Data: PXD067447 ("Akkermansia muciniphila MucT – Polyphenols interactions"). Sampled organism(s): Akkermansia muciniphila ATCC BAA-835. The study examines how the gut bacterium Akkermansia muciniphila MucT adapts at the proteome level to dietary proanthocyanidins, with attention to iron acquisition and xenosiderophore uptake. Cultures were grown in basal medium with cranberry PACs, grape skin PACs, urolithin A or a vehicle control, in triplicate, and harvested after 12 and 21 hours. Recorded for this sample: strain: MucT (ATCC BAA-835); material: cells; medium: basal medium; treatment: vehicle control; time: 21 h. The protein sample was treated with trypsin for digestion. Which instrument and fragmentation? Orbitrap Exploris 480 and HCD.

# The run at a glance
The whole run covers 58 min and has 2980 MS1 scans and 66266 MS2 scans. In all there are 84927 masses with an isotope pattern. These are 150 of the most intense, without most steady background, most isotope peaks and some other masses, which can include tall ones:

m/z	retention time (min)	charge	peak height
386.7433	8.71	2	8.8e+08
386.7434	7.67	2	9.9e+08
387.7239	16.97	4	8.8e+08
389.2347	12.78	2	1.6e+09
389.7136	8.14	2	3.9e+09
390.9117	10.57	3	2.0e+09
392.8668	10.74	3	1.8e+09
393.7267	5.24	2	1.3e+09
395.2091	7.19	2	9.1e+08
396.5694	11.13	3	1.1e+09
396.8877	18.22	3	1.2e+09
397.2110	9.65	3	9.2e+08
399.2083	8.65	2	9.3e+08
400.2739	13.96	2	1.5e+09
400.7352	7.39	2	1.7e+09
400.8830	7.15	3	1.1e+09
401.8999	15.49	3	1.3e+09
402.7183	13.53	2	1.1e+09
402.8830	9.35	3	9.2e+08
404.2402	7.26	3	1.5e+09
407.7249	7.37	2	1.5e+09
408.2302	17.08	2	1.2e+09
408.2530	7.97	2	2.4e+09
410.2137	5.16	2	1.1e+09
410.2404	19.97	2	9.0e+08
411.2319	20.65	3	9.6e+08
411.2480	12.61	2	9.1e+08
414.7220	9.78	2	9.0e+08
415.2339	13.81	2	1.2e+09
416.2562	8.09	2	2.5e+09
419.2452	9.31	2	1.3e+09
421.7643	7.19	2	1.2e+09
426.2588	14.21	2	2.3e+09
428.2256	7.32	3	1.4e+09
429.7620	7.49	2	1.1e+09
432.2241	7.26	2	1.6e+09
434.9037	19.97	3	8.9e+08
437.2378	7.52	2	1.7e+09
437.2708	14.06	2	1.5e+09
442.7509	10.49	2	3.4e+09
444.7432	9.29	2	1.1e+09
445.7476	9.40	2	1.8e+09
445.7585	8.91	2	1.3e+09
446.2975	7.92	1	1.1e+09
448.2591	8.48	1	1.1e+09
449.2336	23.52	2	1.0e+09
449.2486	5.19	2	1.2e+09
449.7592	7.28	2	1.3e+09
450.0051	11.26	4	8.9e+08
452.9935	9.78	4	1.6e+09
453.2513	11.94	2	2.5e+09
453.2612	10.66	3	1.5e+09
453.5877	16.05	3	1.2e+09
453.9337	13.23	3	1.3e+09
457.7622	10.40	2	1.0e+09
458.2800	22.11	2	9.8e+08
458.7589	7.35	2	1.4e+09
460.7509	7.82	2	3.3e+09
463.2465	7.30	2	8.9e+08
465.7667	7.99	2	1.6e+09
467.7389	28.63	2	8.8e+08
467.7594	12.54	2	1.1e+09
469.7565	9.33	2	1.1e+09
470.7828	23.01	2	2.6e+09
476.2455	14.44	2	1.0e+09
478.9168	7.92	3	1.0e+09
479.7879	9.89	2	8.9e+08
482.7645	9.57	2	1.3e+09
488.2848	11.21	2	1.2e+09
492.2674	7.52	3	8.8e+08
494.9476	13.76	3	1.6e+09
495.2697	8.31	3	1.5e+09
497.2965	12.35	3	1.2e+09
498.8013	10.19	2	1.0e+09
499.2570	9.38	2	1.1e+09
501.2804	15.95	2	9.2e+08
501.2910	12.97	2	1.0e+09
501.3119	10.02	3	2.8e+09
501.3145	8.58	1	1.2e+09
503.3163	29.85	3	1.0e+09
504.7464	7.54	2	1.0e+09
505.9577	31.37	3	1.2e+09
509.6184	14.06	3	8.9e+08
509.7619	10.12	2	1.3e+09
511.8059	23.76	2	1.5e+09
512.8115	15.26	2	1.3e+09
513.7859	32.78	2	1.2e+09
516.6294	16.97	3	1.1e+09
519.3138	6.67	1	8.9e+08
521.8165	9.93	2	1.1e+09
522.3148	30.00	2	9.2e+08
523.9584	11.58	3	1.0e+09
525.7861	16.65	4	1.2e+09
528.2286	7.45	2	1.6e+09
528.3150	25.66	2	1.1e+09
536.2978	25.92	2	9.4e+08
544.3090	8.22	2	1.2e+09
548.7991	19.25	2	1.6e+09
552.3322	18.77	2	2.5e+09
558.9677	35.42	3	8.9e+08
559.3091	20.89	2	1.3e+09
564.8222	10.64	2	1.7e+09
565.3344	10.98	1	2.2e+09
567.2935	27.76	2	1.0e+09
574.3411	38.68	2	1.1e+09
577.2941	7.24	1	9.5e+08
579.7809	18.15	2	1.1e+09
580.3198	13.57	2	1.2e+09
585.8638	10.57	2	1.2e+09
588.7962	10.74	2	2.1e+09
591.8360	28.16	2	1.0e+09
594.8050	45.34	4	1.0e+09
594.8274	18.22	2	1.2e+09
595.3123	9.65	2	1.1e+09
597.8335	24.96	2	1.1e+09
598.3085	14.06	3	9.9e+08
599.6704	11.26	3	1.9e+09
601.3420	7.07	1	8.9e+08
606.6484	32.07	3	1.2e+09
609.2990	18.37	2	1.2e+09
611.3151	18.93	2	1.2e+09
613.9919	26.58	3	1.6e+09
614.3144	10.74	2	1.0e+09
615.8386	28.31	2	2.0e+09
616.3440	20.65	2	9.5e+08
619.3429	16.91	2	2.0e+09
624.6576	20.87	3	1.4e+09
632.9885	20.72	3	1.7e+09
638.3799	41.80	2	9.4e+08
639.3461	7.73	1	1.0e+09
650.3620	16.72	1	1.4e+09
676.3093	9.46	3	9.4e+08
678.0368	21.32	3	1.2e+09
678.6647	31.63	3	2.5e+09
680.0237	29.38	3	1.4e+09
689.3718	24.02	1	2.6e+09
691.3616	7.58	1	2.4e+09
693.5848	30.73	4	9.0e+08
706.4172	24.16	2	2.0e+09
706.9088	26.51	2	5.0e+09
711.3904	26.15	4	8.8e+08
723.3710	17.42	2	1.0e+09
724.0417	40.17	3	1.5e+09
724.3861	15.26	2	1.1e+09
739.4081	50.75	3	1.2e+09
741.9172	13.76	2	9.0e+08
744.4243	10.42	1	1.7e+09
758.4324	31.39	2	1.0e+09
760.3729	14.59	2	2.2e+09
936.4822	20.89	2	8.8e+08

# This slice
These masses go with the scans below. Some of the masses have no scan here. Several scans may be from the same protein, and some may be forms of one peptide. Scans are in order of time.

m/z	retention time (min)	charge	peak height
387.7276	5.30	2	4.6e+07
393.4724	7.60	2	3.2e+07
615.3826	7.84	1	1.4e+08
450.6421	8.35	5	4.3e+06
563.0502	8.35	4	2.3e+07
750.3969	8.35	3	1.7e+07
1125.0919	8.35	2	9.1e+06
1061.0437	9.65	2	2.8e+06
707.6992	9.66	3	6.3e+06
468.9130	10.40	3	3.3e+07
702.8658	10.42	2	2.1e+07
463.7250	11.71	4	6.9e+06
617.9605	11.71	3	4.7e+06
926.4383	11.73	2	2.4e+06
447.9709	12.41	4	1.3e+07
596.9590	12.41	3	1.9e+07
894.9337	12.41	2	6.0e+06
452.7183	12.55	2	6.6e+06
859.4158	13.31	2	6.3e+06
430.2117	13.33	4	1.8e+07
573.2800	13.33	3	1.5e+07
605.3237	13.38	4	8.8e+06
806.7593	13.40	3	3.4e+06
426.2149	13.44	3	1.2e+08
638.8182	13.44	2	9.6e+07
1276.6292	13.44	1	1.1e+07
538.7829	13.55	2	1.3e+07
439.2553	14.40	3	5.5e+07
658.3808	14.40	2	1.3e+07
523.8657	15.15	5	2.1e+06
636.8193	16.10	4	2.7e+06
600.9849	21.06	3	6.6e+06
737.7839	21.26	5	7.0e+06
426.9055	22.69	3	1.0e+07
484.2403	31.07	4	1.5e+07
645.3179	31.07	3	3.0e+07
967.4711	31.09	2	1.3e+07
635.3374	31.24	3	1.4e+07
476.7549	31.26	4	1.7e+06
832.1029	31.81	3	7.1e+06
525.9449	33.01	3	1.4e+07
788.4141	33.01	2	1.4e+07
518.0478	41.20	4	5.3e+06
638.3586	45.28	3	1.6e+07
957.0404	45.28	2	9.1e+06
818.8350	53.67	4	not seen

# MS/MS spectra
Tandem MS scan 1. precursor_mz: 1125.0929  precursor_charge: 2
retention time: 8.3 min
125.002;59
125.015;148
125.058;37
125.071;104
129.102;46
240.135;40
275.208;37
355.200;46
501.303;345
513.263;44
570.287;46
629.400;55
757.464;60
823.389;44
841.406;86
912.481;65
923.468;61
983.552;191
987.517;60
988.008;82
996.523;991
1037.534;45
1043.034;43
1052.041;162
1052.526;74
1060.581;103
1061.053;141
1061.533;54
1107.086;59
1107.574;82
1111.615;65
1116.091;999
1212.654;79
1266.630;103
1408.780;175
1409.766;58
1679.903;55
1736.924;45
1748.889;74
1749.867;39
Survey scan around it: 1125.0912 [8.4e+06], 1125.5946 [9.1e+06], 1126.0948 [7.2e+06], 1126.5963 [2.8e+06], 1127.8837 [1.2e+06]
Fragment matches: 1116.091 = precursor-H2O^2+, 996.523 = y20^2+, 501.303 = y4, 983.552 = y8, 1408.780 = y13, 1052.041 = b21^2+, 1060.581 = y21^2+, 1266.630 = b14, 841.406 = b9, 988.008 = b20^2+, 1212.654 = y11, 1748.889 = b18, 912.481 = y18^2+, 1111.615 = y10, 923.468 = b19^2+, 987.517 = y20-H2O^2+, 757.464 = y6, 629.400 = y5, 1679.903 = y16, 355.200 = b3, 570.287 = b6, 129.102 = y1-H2O, 1736.924 = y17, 1037.534 = b11, 823.389 = b9-H2O, 513.263 = b5, 1043.034 = b21-H2O^2+, 240.135 = b2-H2O, 275.208 = y2
Sequence: EKPASGPSSPVTGAPEQKPEKK [0.99]

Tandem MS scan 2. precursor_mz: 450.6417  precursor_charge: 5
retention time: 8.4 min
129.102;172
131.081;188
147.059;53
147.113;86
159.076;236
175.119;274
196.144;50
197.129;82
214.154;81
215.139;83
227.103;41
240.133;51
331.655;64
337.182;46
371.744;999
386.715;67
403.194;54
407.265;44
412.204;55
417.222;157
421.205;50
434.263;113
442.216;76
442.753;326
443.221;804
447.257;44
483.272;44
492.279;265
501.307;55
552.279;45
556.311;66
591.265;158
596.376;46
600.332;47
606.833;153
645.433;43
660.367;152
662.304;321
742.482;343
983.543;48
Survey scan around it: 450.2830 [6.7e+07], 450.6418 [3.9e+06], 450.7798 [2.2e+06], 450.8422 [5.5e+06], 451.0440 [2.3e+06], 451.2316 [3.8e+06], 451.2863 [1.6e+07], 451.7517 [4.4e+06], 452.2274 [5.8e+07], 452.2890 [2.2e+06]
Fragment matches: 492.279 = y8^2+, 129.102 = y1-H2O, 606.833 = y11^2+, 147.113 = y1, 556.311 = y10^2+, 501.307 = y4, 412.204 = b9-H2O^2+, 240.133 = b2-H2O, 421.205 = b9^2+, 983.543 = y8, 552.279 = b6-H2O, 483.272 = y8-H2O^2+
Sequence: EKPASGPSSPVTGAPEQKPEKK [0.90]

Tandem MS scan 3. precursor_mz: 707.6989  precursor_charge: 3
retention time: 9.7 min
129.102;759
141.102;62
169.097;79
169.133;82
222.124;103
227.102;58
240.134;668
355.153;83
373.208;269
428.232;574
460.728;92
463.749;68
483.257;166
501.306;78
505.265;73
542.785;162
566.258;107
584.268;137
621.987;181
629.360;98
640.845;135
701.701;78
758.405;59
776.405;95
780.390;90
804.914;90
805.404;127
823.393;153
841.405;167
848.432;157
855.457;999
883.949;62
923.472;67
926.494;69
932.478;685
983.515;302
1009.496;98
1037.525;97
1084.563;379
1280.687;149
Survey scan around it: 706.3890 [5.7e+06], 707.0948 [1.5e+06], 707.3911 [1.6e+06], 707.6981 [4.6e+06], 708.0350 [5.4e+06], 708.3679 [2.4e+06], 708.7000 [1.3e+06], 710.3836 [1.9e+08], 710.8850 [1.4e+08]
Compared with scan 1, the neutral mass is about 128.10 Da lighter. Shared peaks include scan 1's b9, b11 and b19^2+. Moved by the same mass: scan 1's y4 to 373.208 (y3 here), y5 to 501.306 (y4 here), y6 to 629.360 (y5 here), y8 to 855.457 (y7 here), y10 to 983.515 (y9 here).
Fragment matches: 855.457 = y7, 129.102 = y1-H2O, 932.478 = y19^2+, 240.134 = b2-H2O, 428.232 = y7^2+, 1084.563 = y10, 983.515 = y9, 373.208 = y3, 621.987 = y19^3+, 841.405 = b9, 483.257 = y9-H2O^2+, 542.785 = y10^2+, 848.432 = y17^2+, 823.393 = b9-H2O, 1280.687 = y12, 640.845 = y12^2+, 629.360 = y5, 1037.525 = b11, 776.405 = y15^2+, 460.728 = b10-H2O^2+, 804.914 = y16^2+, 169.097 = b3-H2O^2+, 501.306 = y4, 701.701 = precursor-H2O^3+, 926.494 = y8, 463.749 = y8^2+, 923.472 = b19^2+, 883.949 = y18^2+, 758.405 = y6, 227.102 = PE internal
Sequence: EKPASGPSSPVTGAPEQKPEK [0.99]

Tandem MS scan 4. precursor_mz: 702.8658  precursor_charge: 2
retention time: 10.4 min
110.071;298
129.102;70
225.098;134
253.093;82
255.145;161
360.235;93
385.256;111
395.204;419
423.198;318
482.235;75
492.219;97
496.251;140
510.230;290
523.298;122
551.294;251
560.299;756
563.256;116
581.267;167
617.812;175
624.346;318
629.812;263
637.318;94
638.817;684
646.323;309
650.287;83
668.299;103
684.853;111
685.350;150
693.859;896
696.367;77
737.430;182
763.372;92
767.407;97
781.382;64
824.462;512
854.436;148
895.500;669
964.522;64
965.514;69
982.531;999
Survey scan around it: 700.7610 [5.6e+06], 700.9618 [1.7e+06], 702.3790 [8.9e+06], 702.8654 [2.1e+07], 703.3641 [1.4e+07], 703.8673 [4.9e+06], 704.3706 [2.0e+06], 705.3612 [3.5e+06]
Fragment matches: 982.531 = y9, 693.859 = precursor-H2O^2+, 560.299 = y10^2+, 895.500 = y8, 824.462 = y7, 395.204 = a4, 423.198 = b4, 624.346 = y5, 646.323 = y12^2+, 110.071 = imm. H, 510.230 = b5, 629.812 = b12^2+, 551.294 = y10-H2O^2+, 737.430 = y6, 617.812 = y11^2+, 581.267 = b6, 225.098 = HS internal, 523.298 = y4, 563.256 = b6-H2O, 668.299 = b7, 492.219 = b5-H2O, 637.318 = y12-H2O^2+, 360.235 = y3, 763.372 = b8-H2O, 650.287 = b7-H2O, 253.093 = DH internal, 482.235 = a5, 129.102 = y1-H2O, 965.514 = y9-NH3, 964.522 = y9-H2O, 781.382 = b8
Sequence: LGDHSASITYGRK [0.99]

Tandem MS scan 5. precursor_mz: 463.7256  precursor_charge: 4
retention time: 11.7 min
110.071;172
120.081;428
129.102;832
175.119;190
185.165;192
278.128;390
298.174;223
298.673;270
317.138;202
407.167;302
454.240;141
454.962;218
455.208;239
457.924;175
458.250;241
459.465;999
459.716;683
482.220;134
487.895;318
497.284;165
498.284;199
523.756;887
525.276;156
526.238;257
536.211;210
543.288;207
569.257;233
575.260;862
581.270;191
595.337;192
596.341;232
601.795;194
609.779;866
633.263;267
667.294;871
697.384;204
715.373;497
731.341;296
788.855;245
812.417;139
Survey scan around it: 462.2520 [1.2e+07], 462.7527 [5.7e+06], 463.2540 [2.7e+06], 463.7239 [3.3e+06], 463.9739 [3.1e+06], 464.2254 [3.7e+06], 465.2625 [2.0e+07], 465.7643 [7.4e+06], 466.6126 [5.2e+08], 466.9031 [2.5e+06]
Fragment matches: 459.465 = precursor-NH3^4+, 523.756 = y9^2+, 667.294 = y12^2+, 609.779 = y11^2+, 575.260 = y15^3+, 459.716 = precursor-NH3^4+ isotope, 120.081 = imm. F, 278.128 = y2, 487.895 = y13^3+, 407.167 = y3, 731.341 = y13^2+, 633.263 = y5, 526.238 = y14^3+, 788.855 = y14^2+, 298.174 = LSP internal, 536.211 = y4, 317.138 = y5^2+, 601.795 = b11-NH3^2+, 581.270 = y10^2+, 175.119 = y1
Sequence: KFDKDGDGRLSPEECR [0.90]

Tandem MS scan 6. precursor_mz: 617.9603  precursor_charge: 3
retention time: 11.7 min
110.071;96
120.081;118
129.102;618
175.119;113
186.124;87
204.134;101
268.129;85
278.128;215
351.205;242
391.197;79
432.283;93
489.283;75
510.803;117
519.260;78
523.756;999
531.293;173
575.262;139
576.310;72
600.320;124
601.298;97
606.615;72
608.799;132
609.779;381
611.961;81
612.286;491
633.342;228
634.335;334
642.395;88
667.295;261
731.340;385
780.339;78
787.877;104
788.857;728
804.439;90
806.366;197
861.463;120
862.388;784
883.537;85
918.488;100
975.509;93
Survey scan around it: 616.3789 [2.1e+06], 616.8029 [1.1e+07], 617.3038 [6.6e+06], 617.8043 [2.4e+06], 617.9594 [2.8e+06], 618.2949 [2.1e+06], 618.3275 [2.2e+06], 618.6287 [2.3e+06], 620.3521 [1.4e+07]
The same neutral mass as scan 5, at another charge and at about the same time. Shared peaks include that scan's y1, y2, y9^2+, y11^2+, y12^2+, y13^2+, y14^2+ and y15^3+.
Fragment matches: 523.756 = y9^2+, 862.388 = y15^2+, 788.857 = y14^2+, 612.286 = precursor-NH3^3+, 731.340 = y13^2+, 609.779 = y11^2+, 667.295 = y12^2+, 278.128 = y2, 806.366 = b7, 575.262 = y15^3+, 120.081 = imm. F, 175.119 = y1, 787.877 = b14^2+, 601.298 = b11-H2O^2+, 611.961 = precursor-H2O^3+, 391.197 = b3, 780.339 = y14-NH3^2+
Sequence: KFDKDGDGRLSPEECR [0.99]

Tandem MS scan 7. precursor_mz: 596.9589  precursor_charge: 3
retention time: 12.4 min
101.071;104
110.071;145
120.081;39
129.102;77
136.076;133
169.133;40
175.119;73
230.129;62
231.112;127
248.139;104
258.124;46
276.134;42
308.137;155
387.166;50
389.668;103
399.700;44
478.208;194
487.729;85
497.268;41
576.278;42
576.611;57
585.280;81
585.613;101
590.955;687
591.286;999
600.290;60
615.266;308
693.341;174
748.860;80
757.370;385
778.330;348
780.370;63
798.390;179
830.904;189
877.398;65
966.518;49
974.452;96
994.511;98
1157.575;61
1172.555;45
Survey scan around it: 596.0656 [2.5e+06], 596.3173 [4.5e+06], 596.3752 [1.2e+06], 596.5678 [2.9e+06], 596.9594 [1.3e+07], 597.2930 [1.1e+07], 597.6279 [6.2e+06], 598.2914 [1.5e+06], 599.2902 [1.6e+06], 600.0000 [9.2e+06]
Fragment matches: 591.286 = precursor-NH3^3+, 590.955 = precursor-H2O^3+, 757.370 = y12^2+, 778.330 = y5, 615.266 = y4, 478.208 = y3, 830.904 = y13^2+, 798.390 = b7-NH3, 693.341 = y11^2+, 308.137 = y4^2+, 110.071 = imm. H, 136.076 = imm. Y, 101.071 = a1, 248.139 = a2, 389.668 = y5^2+, 994.511 = b9-NH3, 974.452 = y7, 487.729 = y7^2+, 748.860 = y12-NH3^2+, 175.119 = y1, 877.398 = y6, 1157.575 = b10-NH3, 600.290 = b5-NH3, 387.166 = b3-NH3, 258.124 = b2-H2O, 1172.555 = y9, 399.700 = b7-NH3^2+, 276.134 = b2, 497.268 = b9-H2O^2+, 120.081 = imm. F
Sequence: QFQGRPTPVYHC[+71.0371]ER [0.75]

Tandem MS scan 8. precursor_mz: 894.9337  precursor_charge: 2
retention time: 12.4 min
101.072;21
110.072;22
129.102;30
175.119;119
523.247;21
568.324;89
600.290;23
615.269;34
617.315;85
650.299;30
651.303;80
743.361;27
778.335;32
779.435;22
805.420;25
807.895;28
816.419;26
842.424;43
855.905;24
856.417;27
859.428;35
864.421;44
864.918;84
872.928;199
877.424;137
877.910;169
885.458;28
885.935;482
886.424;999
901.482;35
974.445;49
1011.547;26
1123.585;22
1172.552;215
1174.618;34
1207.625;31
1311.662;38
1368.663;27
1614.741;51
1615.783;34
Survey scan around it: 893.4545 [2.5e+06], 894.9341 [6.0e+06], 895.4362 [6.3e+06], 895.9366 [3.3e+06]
Fragment matches: 886.424 = precursor-NH3^2+, 885.935 = precursor-H2O^2+, 1172.552 = y9, 175.119 = y1, 617.315 = b5, 1614.741 = b13, 974.445 = y7, 1311.662 = b11, 1174.618 = b10, 615.269 = y4, 778.335 = y5, 743.361 = b12^2+, 1368.663 = y11-NH3, 1011.547 = b9, 600.290 = b5-NH3, 110.072 = imm. H, 101.072 = a1
Sequence: QFQGRPTPVYHC[+71.0371]ER [0.90]

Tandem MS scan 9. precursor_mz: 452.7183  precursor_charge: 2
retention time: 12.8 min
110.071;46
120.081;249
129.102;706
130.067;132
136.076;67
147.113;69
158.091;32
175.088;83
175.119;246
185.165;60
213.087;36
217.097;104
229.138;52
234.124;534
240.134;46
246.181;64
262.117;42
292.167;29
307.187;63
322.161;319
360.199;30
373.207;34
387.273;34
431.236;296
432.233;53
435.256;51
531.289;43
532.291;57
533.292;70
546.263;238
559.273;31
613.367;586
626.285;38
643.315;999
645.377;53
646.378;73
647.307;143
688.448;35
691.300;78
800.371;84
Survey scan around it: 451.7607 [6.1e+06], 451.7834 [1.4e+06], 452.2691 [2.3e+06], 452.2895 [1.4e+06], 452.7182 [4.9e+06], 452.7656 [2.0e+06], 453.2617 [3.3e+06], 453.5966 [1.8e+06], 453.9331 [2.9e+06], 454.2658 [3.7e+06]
Fragment matches: 643.315 = y6, 234.124 = a2, 322.161 = y6^2+, 431.236 = y4, 120.081 = imm. F, 175.119 = y1, 546.263 = y5, 262.117 = b2, 626.285 = y6-NH3, 213.087 = PD internal, 158.091 = y1-NH3, 360.199 = y3
Sequence: NFPDAQGR [0.99]

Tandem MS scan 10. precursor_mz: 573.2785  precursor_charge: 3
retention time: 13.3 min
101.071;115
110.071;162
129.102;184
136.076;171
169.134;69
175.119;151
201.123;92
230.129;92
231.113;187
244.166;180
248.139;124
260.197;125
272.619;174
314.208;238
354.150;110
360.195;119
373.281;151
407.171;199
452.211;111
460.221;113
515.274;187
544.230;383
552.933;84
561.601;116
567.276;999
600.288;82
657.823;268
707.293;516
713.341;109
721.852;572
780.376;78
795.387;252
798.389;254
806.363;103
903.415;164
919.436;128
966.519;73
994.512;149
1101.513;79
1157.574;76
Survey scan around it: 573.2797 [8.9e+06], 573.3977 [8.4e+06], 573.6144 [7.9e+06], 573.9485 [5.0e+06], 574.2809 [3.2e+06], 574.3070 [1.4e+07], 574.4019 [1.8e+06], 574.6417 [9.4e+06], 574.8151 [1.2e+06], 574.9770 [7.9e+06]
Against scan 8, this peptide measures about 71.04 Da lighter. Recurring here: scan 8's y1. Shifted by that mass: that scan's y4 to 544.230, y5 to 707.293, y7 to 903.415, y9 to 1101.513.
Fragment matches: 567.276 = precursor-H2O^3+, 721.852 = y12^2+, 707.293 = y5, 544.230 = y4, 657.823 = y11^2+, 798.389 = b7-NH3, 795.387 = y13^2+, 407.171 = y3, 272.619 = y4^2+, 136.076 = imm. Y, 903.415 = y7, 110.071 = imm. H, 175.119 = y1, 994.512 = b9-NH3, 248.139 = a2, 360.195 = PVY internal, 101.071 = a1, 452.211 = y7^2+, 354.150 = y5^2+, 713.341 = y12-NH3^2+, 806.363 = y6, 600.288 = b5-NH3, 1101.513 = y9, 1157.574 = b10-NH3
Sequence: QFQGRPTPVYHCER [0.99]

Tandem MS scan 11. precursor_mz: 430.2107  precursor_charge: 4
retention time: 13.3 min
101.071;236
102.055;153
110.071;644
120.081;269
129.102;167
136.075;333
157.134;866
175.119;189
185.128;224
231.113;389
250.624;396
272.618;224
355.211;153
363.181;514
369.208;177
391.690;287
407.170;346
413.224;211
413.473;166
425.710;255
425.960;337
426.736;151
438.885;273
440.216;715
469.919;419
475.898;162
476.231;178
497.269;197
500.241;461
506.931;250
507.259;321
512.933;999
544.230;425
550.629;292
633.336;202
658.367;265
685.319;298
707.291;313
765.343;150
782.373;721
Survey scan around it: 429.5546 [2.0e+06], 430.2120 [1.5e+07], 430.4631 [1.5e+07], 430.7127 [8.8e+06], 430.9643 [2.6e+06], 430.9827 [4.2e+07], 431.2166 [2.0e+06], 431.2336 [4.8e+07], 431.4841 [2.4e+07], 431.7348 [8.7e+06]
The same neutral mass as scan 10, in a different charge state and at about the same time. Recurring here: scan 10's y1, y3, y4, y4^2+ and y5.
Fragment matches: 110.071 = imm. H, 544.230 = y4, 407.170 = y3, 425.960 = precursor-H2O^4+ isotope, 136.075 = imm. Y, 707.291 = y5, 438.885 = y11^3+, 120.081 = imm. F, 425.710 = precursor-H2O^4+, 101.071 = a1, 272.618 = y4^2+, 497.269 = b9-H2O^2+, 175.119 = y1, 102.055 = imm. E, 355.211 = RPT internal
Sequence: QFQGRPTPVYHCER [0.90]
Probably co-isolated: ALEKRPFPPGQHGMR, 4+, precursor 430.98. Ions: 185.128 = b2, 363.181 = y3, 500.241 = y4, 685.319 = y6, 782.373 = y7

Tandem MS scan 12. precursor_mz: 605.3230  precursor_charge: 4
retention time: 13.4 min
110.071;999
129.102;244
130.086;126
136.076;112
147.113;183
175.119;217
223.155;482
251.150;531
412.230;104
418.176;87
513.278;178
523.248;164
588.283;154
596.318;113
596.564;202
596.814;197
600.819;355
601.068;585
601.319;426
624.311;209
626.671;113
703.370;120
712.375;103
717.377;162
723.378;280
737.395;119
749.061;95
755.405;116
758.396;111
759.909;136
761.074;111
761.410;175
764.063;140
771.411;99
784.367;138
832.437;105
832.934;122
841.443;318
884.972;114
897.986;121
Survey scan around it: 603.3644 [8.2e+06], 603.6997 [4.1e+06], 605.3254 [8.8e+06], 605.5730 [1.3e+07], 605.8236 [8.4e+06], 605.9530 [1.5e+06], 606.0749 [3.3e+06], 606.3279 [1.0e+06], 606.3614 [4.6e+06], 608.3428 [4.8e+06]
Fragment matches: 110.071 = imm. H, 601.068 = precursor-NH3^4+, 251.150 = b2, 223.155 = a2, 601.319 = precursor-NH3^4+ isotope, 600.819 = precursor-H2O^4+, 841.443 = y14^2+, 723.378 = y19^3+, 129.102 = y1-H2O, 624.311 = b6, 147.113 = y1, 513.278 = y5, 761.410 = y20^3+ isotope, 759.909 = y13^2+, 130.086 = y1-NH3, 832.934 = y14-NH3^2+, 897.986 = y15^2+, 703.370 = y12^2+, 737.395 = b7, 884.972 = b15^2+, 596.318 = a6, 136.076 = imm. Y, 761.074 = y20^3+, 832.437 = y14-H2O^2+, 412.230 = y4, 712.375 = b19^3+, 771.411 = b13^2+
Sequence: HLGTSQIYLKREDLNHTGAHK [0.99]

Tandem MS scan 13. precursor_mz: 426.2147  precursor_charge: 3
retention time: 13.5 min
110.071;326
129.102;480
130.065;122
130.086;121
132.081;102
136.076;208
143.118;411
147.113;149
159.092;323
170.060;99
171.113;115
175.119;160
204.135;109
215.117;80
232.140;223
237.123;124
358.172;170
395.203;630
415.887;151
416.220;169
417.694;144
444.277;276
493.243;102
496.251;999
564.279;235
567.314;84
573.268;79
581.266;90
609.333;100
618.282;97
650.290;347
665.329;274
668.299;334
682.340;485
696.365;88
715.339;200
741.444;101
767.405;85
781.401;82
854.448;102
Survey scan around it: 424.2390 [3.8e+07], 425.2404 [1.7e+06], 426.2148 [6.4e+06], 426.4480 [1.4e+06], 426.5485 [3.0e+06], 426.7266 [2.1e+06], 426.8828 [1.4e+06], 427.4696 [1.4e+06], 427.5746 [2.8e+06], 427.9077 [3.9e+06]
Relative to scan 4, this peptide measures about 128.09 Da lighter. The peaks in common include scan 4's b6 and b7. Moved by the same mass: that scan's y3 to 232.140 (y2 here), y4 to 395.203 (y3 here), y5 to 496.251 (y4 here), y6 to 609.333 (y5 here), y7 to 696.365 (y6 here).
Fragment matches: 496.251 = y4, 395.203 = y3, 143.118 = a2, 650.290 = b7-H2O, 668.299 = b7, 110.071 = imm. H, 232.140 = y2, 136.076 = imm. Y, 175.119 = y1, 171.113 = b2, 609.333 = y5, 581.266 = b6, 696.365 = y6, 767.405 = y7, 573.268 = y11-H2O^2+
Sequence: LGDHSASITYGR [0.99]

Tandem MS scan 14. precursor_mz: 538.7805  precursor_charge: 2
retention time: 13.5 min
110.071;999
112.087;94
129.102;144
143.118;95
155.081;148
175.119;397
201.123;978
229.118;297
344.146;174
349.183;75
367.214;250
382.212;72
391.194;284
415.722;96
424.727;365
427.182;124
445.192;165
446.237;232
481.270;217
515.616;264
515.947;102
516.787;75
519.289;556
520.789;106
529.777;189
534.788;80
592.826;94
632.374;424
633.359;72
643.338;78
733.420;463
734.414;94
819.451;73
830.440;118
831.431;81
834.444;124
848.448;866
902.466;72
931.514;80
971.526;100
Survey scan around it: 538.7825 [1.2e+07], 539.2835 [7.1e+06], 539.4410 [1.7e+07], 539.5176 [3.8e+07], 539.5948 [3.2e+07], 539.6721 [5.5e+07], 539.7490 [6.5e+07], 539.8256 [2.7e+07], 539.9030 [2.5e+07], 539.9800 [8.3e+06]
Fragment matches: 201.123 = a2, 848.448 = y7, 519.289 = y4, 733.420 = y6, 632.374 = y5, 175.119 = y1, 424.727 = y7^2+, 229.118 = b2, 391.194 = y3, 367.214 = y6^2+, 481.270 = y8^2+, 529.777 = precursor-H2O^2+, 344.146 = b3, 445.192 = b4, 427.182 = b4-H2O, 830.440 = y7-H2O, 415.722 = y7-H2O^2+, 112.087 = imm. R-NH3
Sequence: DLDTLKTDR [0.90]

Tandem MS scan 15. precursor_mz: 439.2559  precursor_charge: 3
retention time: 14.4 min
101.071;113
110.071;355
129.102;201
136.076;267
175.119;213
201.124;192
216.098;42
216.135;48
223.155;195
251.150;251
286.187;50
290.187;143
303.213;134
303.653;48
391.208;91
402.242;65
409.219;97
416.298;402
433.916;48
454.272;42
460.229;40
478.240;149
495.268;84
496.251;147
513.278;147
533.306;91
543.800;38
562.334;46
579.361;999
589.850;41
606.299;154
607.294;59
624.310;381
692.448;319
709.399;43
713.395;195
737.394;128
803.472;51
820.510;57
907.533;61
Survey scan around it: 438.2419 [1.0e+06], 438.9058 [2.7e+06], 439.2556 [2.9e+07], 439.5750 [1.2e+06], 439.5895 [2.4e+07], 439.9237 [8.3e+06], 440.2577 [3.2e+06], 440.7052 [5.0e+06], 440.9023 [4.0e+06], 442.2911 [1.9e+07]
Relative to scan 12, the neutral mass is about 1102.52 Da lighter. The peaks in common include that scan's b2, b6 and b7. Shifted by that mass, divided by the ion's charge: scan 12's y14^2+ to 290.187 (y4^2+ here).
Fragment matches: 579.361 = y4, 416.298 = y3, 624.310 = b6, 110.071 = imm. H, 692.448 = y5, 136.076 = imm. Y, 251.150 = b2, 175.119 = y1, 223.155 = a2, 606.299 = b6-H2O, 478.240 = b5-H2O, 496.251 = b5, 290.187 = y4^2+, 303.213 = y2, 737.394 = b7, 101.071 = imm. Q, 409.219 = b4, 533.306 = y9^2+, 391.208 = b4-H2O, 402.242 = y6-NH3^2+, 907.533 = y7, 820.510 = y6, 803.472 = y6-NH3, 286.187 = y2-NH3, 303.653 = b6-H2O^2+, 562.334 = y4-NH3, 709.399 = a7, 216.098 = SQ internal, 454.272 = y7^2+, 589.850 = y10^2+
Sequence: HLGTSQIYLKR [0.99]

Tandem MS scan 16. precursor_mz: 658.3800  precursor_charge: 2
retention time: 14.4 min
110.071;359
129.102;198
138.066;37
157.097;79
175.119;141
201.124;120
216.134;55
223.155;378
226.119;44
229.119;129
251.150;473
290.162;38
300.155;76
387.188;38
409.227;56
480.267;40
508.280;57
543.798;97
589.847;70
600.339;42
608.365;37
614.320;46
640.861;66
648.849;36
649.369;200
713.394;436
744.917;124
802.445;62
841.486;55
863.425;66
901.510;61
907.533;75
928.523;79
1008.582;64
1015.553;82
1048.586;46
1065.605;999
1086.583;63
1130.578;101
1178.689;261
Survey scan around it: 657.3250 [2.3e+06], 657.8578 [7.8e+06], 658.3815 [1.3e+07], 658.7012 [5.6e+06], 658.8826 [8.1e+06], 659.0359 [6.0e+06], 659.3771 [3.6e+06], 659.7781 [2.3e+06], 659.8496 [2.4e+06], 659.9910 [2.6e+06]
Same neutral mass as scan 15, in a different charge state and at about the same time. Shared peaks include that scan's b2, y1, y7 and y10^2+.
Fragment matches: 1065.605 = y9, 251.150 = b2, 223.155 = a2, 110.071 = imm. H, 1178.689 = y10, 649.369 = precursor-H2O^2+, 175.119 = y1, 907.533 = y7, 589.847 = y10^2+, 1008.582 = y8, 1048.586 = y9-NH3, 290.162 = b3-H2O
Sequence: HLGTSQIYLKR [0.99]
Probably co-isolated: DKNKPFMLVVGHKAPHR, 3+, precursor 658.70. Ions: 409.227 = y3, 480.267 = y4, 608.365 = y5, 802.445 = y7, 901.510 = y8

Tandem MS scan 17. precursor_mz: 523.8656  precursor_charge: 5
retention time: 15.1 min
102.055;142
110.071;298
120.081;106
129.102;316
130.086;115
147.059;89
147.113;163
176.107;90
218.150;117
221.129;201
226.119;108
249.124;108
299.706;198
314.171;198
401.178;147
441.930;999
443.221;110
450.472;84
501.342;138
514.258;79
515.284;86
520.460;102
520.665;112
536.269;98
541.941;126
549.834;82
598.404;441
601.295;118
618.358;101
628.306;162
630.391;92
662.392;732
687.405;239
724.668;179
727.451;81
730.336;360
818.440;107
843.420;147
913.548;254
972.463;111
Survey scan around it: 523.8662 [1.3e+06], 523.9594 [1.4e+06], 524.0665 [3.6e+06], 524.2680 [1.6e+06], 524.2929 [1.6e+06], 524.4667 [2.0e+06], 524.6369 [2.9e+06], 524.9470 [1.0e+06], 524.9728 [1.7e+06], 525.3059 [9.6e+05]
Fragment matches: 129.102 = y1-H2O, 110.071 = imm. H, 687.405 = y7, 724.668 = b19^3+, 147.113 = y1, 628.306 = b5, 401.178 = b3, 102.055 = imm. E, 501.342 = y5, 541.941 = b14^3+, 218.150 = y2, 130.086 = y1-NH3, 520.665 = precursor-NH3^5+ isotope, 249.124 = b4-NH3^2+, 818.440 = y8, 520.460 = precursor-NH3^5+, 630.391 = y6, 514.258 = b4
Sequence: REDLNHTGAHKLNHC[+71.0371]MGEGLLAK [0.75]

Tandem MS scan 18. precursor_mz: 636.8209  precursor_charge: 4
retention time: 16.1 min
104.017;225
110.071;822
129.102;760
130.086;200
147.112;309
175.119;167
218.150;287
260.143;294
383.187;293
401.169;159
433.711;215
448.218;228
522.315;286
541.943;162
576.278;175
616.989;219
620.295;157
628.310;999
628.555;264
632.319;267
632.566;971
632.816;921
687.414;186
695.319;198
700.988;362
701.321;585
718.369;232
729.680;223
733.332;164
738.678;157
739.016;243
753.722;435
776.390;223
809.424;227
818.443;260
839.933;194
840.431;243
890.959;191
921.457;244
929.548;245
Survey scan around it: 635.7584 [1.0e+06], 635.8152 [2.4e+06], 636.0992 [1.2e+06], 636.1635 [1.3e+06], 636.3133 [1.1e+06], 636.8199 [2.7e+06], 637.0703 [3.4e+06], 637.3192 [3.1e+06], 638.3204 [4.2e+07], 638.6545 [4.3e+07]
Fragment matches: 628.310 = b5, 632.566 = precursor-NH3^4+, 632.816 = precursor-NH3^4+ isotope, 110.071 = imm. H, 129.102 = y1-H2O, 701.321 = b19^3+ isotope, 753.722 = y21^3+, 700.988 = b19^3+, 147.112 = y1, 383.187 = b6^2+, 218.150 = y2, 632.319 = precursor-H2O^4+, 818.443 = y8, 921.457 = y9, 739.016 = b20^3+ isotope, 840.431 = y16^2+ isotope, 776.390 = b21^3+, 433.711 = b7^2+, 130.086 = y1-NH3, 839.933 = y16^2+, 687.414 = y7, 576.278 = b15^3+, 541.943 = b14^3+, 738.678 = b20^3+
Sequence: REDLNHTGAHKLNHCMGEGLLAK [0.99]

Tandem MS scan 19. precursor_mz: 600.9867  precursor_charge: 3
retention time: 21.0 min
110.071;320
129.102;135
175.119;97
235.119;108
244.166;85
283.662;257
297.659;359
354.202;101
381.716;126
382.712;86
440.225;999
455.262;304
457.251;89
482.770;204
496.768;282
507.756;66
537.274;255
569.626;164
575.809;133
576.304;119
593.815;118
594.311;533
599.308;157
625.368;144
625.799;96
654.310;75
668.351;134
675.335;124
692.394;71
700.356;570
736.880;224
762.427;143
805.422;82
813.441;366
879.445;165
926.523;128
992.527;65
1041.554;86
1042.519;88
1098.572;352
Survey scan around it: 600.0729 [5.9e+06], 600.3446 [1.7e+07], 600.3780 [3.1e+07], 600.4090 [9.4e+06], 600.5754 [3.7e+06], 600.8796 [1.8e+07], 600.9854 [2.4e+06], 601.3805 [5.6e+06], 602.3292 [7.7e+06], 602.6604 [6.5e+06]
Fragment matches: none made
Sequence: not identified

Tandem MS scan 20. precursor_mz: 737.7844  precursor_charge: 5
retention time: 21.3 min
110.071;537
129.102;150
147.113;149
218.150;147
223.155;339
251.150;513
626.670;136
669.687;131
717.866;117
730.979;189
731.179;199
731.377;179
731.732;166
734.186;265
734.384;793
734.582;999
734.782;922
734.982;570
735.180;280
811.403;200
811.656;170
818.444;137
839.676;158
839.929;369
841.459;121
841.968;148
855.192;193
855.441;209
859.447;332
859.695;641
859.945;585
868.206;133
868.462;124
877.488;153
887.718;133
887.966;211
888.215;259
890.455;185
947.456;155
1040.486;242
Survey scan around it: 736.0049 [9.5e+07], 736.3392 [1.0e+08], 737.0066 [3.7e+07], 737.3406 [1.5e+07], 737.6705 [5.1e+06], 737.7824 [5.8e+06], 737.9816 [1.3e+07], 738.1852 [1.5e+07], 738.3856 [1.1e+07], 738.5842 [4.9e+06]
Relative to scan 18, the neutral mass is about 1140.63 Da heavier. Recurring here: scan 18's y1, y2, y8 and y16^2+.
Fragment matches: 734.582 = precursor-NH3^5+ isotope, 734.782 = precursor-NH3^5+ 2nd isotope, 734.384 = precursor-NH3^5+, 734.982 = precursor-NH3^5+ 3rd isotope, 110.071 = imm. H, 251.150 = b2, 839.929 = y16^2+, 223.155 = a2, 734.186 = precursor-H2O^5+, 890.455 = y17^2+, 129.102 = y1-H2O, 147.113 = y1, 218.150 = y2, 818.444 = y8, 669.687 = b17^3+
Sequence: HLGTSQIYLKREDLNHTGAHKLNHCMGEGLLAK [0.60]

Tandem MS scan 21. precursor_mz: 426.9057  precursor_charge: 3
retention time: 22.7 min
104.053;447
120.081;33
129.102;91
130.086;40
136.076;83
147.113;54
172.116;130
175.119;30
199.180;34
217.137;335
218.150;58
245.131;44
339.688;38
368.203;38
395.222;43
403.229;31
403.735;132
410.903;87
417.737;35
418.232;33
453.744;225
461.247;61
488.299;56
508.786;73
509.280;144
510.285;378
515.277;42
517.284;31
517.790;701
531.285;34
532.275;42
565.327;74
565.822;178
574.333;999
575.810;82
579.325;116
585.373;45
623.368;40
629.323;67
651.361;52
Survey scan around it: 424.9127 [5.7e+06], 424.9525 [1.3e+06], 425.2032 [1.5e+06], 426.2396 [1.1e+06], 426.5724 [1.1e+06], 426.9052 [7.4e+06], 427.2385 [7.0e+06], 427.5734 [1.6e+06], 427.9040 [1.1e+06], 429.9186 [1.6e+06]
Fragment matches: 574.333 = y9^2+, 517.790 = y8^2+, 104.053 = imm. M, 217.137 = a2, 565.822 = y9-NH3^2+, 509.280 = y8-NH3^2+, 403.735 = y6^2+, 129.102 = y1-H2O, 565.327 = y9-H2O^2+, 508.786 = y8-H2O^2+, 461.247 = y7^2+, 218.150 = y2, 147.113 = y1, 245.131 = b2, 395.222 = y6-NH3^2+, 130.086 = y1-NH3, 531.285 = b8^2+, 120.081 = imm. F
Sequence: MLLDRFREAK [0.99]

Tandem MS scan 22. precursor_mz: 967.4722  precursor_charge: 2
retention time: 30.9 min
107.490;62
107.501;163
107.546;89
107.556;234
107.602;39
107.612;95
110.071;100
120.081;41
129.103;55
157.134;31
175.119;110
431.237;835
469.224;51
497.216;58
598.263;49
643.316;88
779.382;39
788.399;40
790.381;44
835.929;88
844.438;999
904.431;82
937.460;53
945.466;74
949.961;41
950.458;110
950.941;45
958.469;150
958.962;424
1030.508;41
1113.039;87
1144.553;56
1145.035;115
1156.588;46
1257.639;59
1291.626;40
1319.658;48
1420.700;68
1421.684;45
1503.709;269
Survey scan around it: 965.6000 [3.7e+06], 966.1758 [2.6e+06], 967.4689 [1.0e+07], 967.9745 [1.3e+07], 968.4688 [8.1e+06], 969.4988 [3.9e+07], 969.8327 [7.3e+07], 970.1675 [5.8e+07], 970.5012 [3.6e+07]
Relative to scan 9, the neutral mass is about 1029.51 Da heavier. The peaks in common include scan 9's y1, y4 and y6. Moved by the same mass: that scan's b2 to 1291.626 (b10 here).
Fragment matches: 844.438 = y14^2+, 431.237 = y4, 958.962 = precursor-NH3^2+, 1503.709 = b12, 958.469 = precursor-H2O^2+, 175.119 = y1, 110.071 = imm. H, 643.316 = y6, 835.929 = y14-NH3^2+, 904.431 = y8, 1420.700 = y12-NH3, 497.216 = b4, 1144.553 = b9, 469.224 = a4, 598.263 = b5, 1319.658 = y11-NH3, 1156.588 = y10-NH3, 790.381 = y7, 1030.508 = b8, 120.081 = imm. F, 1291.626 = b10, 779.382 = y13-NH3^2+
Sequence: MDLHTYLRNFPDAQGR [0.99]

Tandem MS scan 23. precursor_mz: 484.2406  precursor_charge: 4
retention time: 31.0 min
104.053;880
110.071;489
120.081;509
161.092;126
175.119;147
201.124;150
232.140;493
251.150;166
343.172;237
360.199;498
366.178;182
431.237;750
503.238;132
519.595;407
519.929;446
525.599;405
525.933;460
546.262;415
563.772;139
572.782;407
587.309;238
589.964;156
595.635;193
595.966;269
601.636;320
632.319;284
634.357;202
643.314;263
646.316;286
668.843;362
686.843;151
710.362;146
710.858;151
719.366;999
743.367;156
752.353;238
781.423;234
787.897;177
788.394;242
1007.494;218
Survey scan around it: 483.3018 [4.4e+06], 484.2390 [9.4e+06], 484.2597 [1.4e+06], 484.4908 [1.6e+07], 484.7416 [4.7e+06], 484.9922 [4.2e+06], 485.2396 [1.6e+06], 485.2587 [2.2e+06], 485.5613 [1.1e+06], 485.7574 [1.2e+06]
Same neutral mass as scan 22, at another charge and at about the same time. The peaks in common include scan 22's y1, y4 and y6.
Fragment matches: 719.366 = y12^2+, 104.053 = imm. M, 431.237 = y4, 120.081 = imm. F, 360.199 = y3, 232.140 = y2, 110.071 = imm. H, 525.933 = y13^3+ isotope, 546.262 = y5, 572.782 = b9^2+, 525.599 = y13^3+, 668.843 = y11^2+, 601.636 = y15^3+, 646.316 = b10^2+, 643.314 = y6, 788.394 = y13^2+ isotope, 752.353 = b12^2+, 587.309 = y10^2+, 343.172 = y3-NH3, 366.178 = DLH internal, 787.897 = y13^2+, 251.150 = LH internal, 710.858 = y12-NH3^2+, 175.119 = y1, 710.362 = y12-H2O^2+, 563.772 = b9-H2O^2+
Sequence: MDLHTYLRNFPDAQGR [0.99]

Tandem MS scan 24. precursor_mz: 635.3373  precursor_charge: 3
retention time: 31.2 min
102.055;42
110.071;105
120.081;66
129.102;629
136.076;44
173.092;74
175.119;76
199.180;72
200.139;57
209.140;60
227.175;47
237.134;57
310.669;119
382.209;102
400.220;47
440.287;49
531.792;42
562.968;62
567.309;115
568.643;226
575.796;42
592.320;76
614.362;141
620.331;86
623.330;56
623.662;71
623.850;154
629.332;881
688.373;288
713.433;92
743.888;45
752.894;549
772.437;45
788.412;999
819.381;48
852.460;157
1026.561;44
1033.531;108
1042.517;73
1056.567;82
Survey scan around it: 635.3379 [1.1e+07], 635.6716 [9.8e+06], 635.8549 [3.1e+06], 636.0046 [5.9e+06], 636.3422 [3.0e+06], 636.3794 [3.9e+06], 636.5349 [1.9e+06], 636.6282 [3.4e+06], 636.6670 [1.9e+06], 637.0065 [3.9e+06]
Fragment matches: 788.412 = y14^2+, 629.332 = precursor-H2O^3+, 752.894 = y13^2+, 688.373 = y12^2+, 568.643 = y15^3+, 852.460 = y15^2+, 623.850 = y11^2+, 310.669 = y5^2+, 567.309 = y10^2+, 382.209 = b4-H2O, 620.331 = y5, 592.320 = y16^3+, 175.119 = y1, 173.092 = a2, 199.180 = LL-CO internal, 200.139 = AK internal, 819.381 = y7-NH3, 227.175 = LL internal, 400.220 = b4, 102.055 = a1, 531.792 = y9^2+
Sequence: EAKAEEIALLTDMASRR [0.99]

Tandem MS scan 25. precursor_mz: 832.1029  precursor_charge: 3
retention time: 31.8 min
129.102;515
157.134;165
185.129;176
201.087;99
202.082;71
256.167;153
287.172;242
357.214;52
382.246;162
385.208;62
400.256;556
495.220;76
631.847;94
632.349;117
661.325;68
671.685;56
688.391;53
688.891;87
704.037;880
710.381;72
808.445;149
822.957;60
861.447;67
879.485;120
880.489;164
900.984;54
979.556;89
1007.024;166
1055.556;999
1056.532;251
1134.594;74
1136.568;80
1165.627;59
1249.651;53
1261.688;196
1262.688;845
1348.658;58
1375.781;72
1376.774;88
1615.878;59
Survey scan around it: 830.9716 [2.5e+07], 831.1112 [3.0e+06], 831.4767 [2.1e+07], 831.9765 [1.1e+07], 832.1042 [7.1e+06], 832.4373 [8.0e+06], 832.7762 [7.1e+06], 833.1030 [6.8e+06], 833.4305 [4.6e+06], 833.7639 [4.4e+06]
Fragment matches: 1055.556 = y20^2+, 185.129 = b2, 1007.024 = y19^2+, 157.134 = a2, 256.167 = b3, 808.445 = y15^2+, 1136.568 = y10, 495.220 = PPDGQ internal, 710.381 = y13^2+, 661.325 = y6, 385.208 = b4, 1615.878 = y15, 900.984 = y17^2+, 1249.651 = y11, 357.214 = a4
Sequence: AIAEPPDGQPVAVIAEFKQSSPSR [0.90]
Probably co-isolated: TGKLPWVGIGWYRK, 2+, precursor 830.97. Ions: 287.172 = b3, 400.256 = b4, 879.485 = y7, 1261.688 = y10

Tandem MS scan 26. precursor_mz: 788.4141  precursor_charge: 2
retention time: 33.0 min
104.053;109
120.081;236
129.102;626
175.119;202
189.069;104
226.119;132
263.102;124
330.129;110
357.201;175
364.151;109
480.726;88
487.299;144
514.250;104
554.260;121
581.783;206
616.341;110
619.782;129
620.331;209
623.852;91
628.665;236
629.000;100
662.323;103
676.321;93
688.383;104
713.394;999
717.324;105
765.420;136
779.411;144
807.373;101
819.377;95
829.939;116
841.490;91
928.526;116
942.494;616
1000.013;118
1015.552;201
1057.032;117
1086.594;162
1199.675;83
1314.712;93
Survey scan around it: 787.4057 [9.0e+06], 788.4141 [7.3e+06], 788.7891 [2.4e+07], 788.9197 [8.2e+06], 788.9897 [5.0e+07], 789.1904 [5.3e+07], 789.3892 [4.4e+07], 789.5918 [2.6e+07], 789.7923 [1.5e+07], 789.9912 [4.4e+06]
Relative to scan 24, the neutral mass is about 328.18 Da lighter. Recurring here: that scan's y1, y5 and y11^2+.
Fragment matches: 620.331 = y5, 175.119 = y1, 779.411 = precursor-H2O^2+, 330.129 = b3, 104.053 = imm. M, 514.250 = b5, 819.377 = y7-NH3, 623.852 = y11^2+
Sequence: AEEIALLTDMASRR [0.90]
Probably co-isolated: MGVKDADKDFMIFDTLNDPQESKDLASSKPELQAR, 5+, precursor 788.79. Ions: 189.069 = b2, 487.299 = y4, 616.341 = y5, 713.394 = y6, 717.324 = b7, 841.490 = y7, 928.526 = y8, 1015.552 = y9, 1086.594 = y10, 1199.675 = y11

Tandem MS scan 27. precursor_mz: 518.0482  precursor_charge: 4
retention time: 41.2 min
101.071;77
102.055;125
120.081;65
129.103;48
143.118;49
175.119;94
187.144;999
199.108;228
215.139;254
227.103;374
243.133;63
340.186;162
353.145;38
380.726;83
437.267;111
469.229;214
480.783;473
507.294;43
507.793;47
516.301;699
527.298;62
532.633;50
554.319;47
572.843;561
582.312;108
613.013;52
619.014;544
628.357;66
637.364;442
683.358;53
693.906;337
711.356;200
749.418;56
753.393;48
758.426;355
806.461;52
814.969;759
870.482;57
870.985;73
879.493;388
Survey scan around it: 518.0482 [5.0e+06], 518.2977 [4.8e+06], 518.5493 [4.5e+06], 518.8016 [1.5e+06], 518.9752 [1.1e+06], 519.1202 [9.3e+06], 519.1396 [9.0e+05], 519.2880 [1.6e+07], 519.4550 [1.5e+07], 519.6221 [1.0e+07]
Fragment matches: 187.144 = a2, 814.969 = y14^2+, 516.301 = y9^2+, 572.843 = y10^2+, 619.014 = y16^3+, 480.783 = y8^2+, 637.364 = y11^2+, 879.493 = y15^2+, 227.103 = PE internal, 758.426 = y13^2+, 693.906 = y12^2+, 215.139 = b2, 199.108 = PE-CO internal, 469.229 = PELE internal, 711.356 = PELELE internal, 340.186 = LPE internal, 102.055 = imm. E, 437.267 = y7^2+, 582.312 = PELEL internal, 175.119 = y1, 380.726 = y6^2+, 870.985 = y15-NH3^2+, 628.357 = y11-H2O^2+, 243.133 = EL internal, 870.482 = y15-H2O^2+, 749.418 = y13-H2O^2+, 683.358 = b6, 806.461 = y14-NH3^2+, 507.793 = y9-NH3^2+, 554.319 = b5, 507.294 = y9-H2O^2+
Sequence: TLPELELELASLTEKARR [0.99]

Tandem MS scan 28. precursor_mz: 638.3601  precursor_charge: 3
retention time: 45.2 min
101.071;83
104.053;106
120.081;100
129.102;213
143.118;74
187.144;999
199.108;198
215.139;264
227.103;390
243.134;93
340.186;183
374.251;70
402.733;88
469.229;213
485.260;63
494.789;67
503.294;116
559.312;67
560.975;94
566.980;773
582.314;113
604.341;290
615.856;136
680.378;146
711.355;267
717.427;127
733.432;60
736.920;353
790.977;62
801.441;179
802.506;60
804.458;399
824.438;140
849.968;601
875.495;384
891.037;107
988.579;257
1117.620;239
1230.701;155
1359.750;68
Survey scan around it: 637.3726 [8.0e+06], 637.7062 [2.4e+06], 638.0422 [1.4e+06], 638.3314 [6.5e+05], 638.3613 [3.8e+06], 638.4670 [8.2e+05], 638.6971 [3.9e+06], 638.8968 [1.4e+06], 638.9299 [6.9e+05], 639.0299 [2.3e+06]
Against scan 27, this peptide measures about 156.11 Da lighter. Shared peaks include scan 27's b2. Shifted by that mass, divided by the ion's charge: that scan's y8^2+ to 402.733 (y7^2+ here), y10^2+ to 494.789 (y9^2+ here), y11^2+ to 559.312 (y10^2+ here), y12^2+ to 615.856 (y11^2+ here), y13^2+ to 680.378 (y12^2+ here).
Fragment matches: 187.144 = a2, 566.980 = y15^3+, 849.968 = y15^2+, 804.458 = y7, 227.103 = PE internal, 875.495 = y8, 736.920 = y13^2+, 604.341 = y5, 711.355 = PELELE internal, 215.139 = b2, 988.579 = y9, 1117.620 = y10, 469.229 = PELE internal, 199.108 = PE-CO internal, 340.186 = LPE internal, 801.441 = y14^2+, 1230.701 = y11, 680.378 = y12^2+, 615.856 = y11^2+, 717.427 = y6, 503.294 = y4, 582.314 = PELEL internal, 243.134 = EL internal, 402.733 = y7^2+, 374.251 = y3, 1359.750 = y12, 559.312 = y10^2+, 494.789 = y9^2+, 485.260 = ELEL internal
Sequence: TLPELELELASLTEKAR [0.99]

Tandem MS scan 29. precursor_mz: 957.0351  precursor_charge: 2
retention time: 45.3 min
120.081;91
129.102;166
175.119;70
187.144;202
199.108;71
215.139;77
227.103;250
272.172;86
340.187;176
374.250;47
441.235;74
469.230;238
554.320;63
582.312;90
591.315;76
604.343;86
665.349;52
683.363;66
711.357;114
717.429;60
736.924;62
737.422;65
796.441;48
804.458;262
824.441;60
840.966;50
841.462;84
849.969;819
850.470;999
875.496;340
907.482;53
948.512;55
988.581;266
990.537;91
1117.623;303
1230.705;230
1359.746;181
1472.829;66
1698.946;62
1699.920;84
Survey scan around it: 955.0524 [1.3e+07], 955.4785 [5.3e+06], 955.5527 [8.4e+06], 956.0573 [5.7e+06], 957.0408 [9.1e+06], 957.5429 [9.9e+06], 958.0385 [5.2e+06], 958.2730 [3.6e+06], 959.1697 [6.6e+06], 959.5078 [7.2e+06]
The same neutral mass as scan 28, at another charge and at about the same time. The peaks in common include scan 28's y7, y8, y9, y10, y11, y12, y13^2+ and y15^2+.
Fragment matches: 850.470 = y15^2+ isotope, 849.969 = y15^2+, 875.496 = y8, 1117.623 = y10, 988.581 = y9, 804.458 = y7, 227.103 = PE internal, 469.230 = PELE internal, 1230.705 = y11, 187.144 = a2, 1359.746 = y12, 340.187 = LPE internal, 711.357 = PELELE internal, 582.312 = PELEL internal, 604.343 = y5, 841.462 = y15-NH3^2+, 215.139 = b2, 441.235 = b4, 199.108 = PE-CO internal, 175.119 = y1, 683.363 = b6, 1472.829 = y13, 737.422 = y13^2+ isotope, 554.320 = b5, 736.924 = y13^2+, 1698.946 = y15, 717.429 = y6, 948.512 = precursor-NH3^2+, 907.482 = b8-H2O, 665.349 = b6-H2O, 840.966 = y15-H2O^2+, 796.441 = b7, 374.250 = y3
Sequence: TLPELELELASLTEKAR [0.99]

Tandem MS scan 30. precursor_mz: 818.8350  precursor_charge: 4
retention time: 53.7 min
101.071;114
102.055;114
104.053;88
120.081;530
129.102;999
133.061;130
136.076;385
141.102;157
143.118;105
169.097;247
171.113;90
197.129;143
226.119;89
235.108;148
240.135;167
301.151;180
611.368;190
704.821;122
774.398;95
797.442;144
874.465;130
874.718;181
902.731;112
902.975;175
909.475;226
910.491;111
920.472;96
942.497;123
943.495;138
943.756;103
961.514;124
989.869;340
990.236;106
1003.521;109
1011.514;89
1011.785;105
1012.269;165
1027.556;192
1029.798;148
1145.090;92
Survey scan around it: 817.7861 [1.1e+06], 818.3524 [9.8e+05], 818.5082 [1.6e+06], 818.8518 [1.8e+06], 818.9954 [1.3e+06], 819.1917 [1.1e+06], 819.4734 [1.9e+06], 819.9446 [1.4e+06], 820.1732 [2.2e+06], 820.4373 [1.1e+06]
Fragment matches: none made
Sequence: none found

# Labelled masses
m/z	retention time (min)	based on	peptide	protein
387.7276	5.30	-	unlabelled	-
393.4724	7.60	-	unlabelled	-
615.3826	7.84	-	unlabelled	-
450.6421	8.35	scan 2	EKPASGPSSPVTGAPEQKPEKK	Dihydrolipoyllysine-residue succinyltransferase (B2UM66)
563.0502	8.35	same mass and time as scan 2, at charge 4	EKPASGPSSPVTGAPEQKPEKK	Dihydrolipoyllysine-residue succinyltransferase (B2UM66)
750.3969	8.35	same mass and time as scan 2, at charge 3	EKPASGPSSPVTGAPEQKPEKK	Dihydrolipoyllysine-residue succinyltransferase (B2UM66)
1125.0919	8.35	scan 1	EKPASGPSSPVTGAPEQKPEKK	Dihydrolipoyllysine-residue succinyltransferase (B2UM66)
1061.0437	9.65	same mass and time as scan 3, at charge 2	EKPASGPSSPVTGAPEQKPEK	Dihydrolipoyllysine-residue succinyltransferase (B2UM66)
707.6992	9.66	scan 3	EKPASGPSSPVTGAPEQKPEK	Dihydrolipoyllysine-residue succinyltransferase (B2UM66)
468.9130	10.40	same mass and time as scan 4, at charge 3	LGDHSASITYGRK	trpB
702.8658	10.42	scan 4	LGDHSASITYGRK	trpB
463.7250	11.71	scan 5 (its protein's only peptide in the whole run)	KFDKDGDGRLSPEECR	Putative signal transduction protein with EFhand domain (B2UMR0) (rests on one peptide)
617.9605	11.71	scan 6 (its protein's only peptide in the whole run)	KFDKDGDGRLSPEECR	Putative signal transduction protein with EFhand domain (B2UMR0) (rests on one peptide)
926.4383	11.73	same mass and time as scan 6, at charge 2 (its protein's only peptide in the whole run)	KFDKDGDGRLSPEECR	Putative signal transduction protein with EFhand domain (B2UMR0) (rests on one peptide)
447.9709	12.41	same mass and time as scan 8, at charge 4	QFQGRPTPVYHC[+71.0371]ER	trpB
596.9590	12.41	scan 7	QFQGRPTPVYHC[+71.0371]ER (uncertain)	trpB, if the peptide is right
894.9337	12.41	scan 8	QFQGRPTPVYHC[+71.0371]ER	trpB
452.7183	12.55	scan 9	NFPDAQGR	trpB
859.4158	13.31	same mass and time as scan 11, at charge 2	QFQGRPTPVYHCER	trpB
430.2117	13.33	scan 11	QFQGRPTPVYHCER	trpB
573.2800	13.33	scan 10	QFQGRPTPVYHCER	trpB
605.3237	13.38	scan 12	HLGTSQIYLKREDLNHTGAHK	trpB
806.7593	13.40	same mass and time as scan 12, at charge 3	HLGTSQIYLKREDLNHTGAHK	trpB
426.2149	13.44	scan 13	LGDHSASITYGR	trpB
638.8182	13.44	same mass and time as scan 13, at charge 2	LGDHSASITYGR	trpB
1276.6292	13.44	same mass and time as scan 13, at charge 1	LGDHSASITYGR	trpB
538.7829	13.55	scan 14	DLDTLKTDR	indole-3-glycerol-phosphate synthase (B2ULG7)
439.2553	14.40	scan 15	HLGTSQIYLKR	trpB
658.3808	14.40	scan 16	HLGTSQIYLKR	trpB
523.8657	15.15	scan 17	REDLNHTGAHKLNHC[+71.0371]MGEGLLAK (uncertain)	trpB, if the peptide is right
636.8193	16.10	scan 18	REDLNHTGAHKLNHCMGEGLLAK	trpB
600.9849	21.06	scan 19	unlabelled	-
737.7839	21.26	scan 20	HLGTSQIYLKREDLNHTGAHKLNHCMGEGLLAK (uncertain)	trpB, if the peptide is right
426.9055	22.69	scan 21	MLLDRFREAK	indole-3-glycerol-phosphate synthase (B2ULG7)
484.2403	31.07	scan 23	MDLHTYLRNFPDAQGR	trpB
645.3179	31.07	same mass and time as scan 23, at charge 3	MDLHTYLRNFPDAQGR	trpB
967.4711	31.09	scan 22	MDLHTYLRNFPDAQGR	trpB
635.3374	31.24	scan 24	EAKAEEIALLTDMASRR	indole-3-glycerol-phosphate synthase (B2ULG7)
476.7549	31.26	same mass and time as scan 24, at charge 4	EAKAEEIALLTDMASRR	indole-3-glycerol-phosphate synthase (B2ULG7)
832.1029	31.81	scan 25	AIAEPPDGQPVAVIAEFKQSSPSR	indole-3-glycerol-phosphate synthase (B2ULG7)
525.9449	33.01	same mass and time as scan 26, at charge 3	AEEIALLTDMASRR	indole-3-glycerol-phosphate synthase (B2ULG7)
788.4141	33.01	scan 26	AEEIALLTDMASRR	indole-3-glycerol-phosphate synthase (B2ULG7)
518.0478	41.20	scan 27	TLPELELELASLTEKARR	Dihydrolipoyllysine-residue succinyltransferase (B2UM66)
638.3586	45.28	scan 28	TLPELELELASLTEKAR	Dihydrolipoyllysine-residue succinyltransferase (B2UM66)
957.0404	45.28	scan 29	TLPELELELASLTEKAR	Dihydrolipoyllysine-residue succinyltransferase (B2UM66)
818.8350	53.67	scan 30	unlabelled	-

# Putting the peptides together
- Scans 1, 2, 3, 27, 28 and 29: 4 peptides of Dihydrolipoyllysine-residue succinyltransferase (Amuc_1692, B2UM66). These scans cover residues 93-114 and 252-269 of its 363 residues.
- Scans 4, 8, 9, 10, 11, 12, 13, 15, 16, 18, 22 and 23: 8 peptides of Tryptophan synthase beta chain (trpB, B2UM74). These scans cover residues 1-16, 59-72, 76-108 and 272-284 of its 407 residues. Scans 7, 17 and 20 may belong here too.
- Scans 14, 21, 24, 25 and 26: 5 peptides of indole-3-glycerol-phosphate synthase (Amuc_1533, B2ULG7). These scans cover residues 1-24, 40-63 and 190-198 of its 261 residues.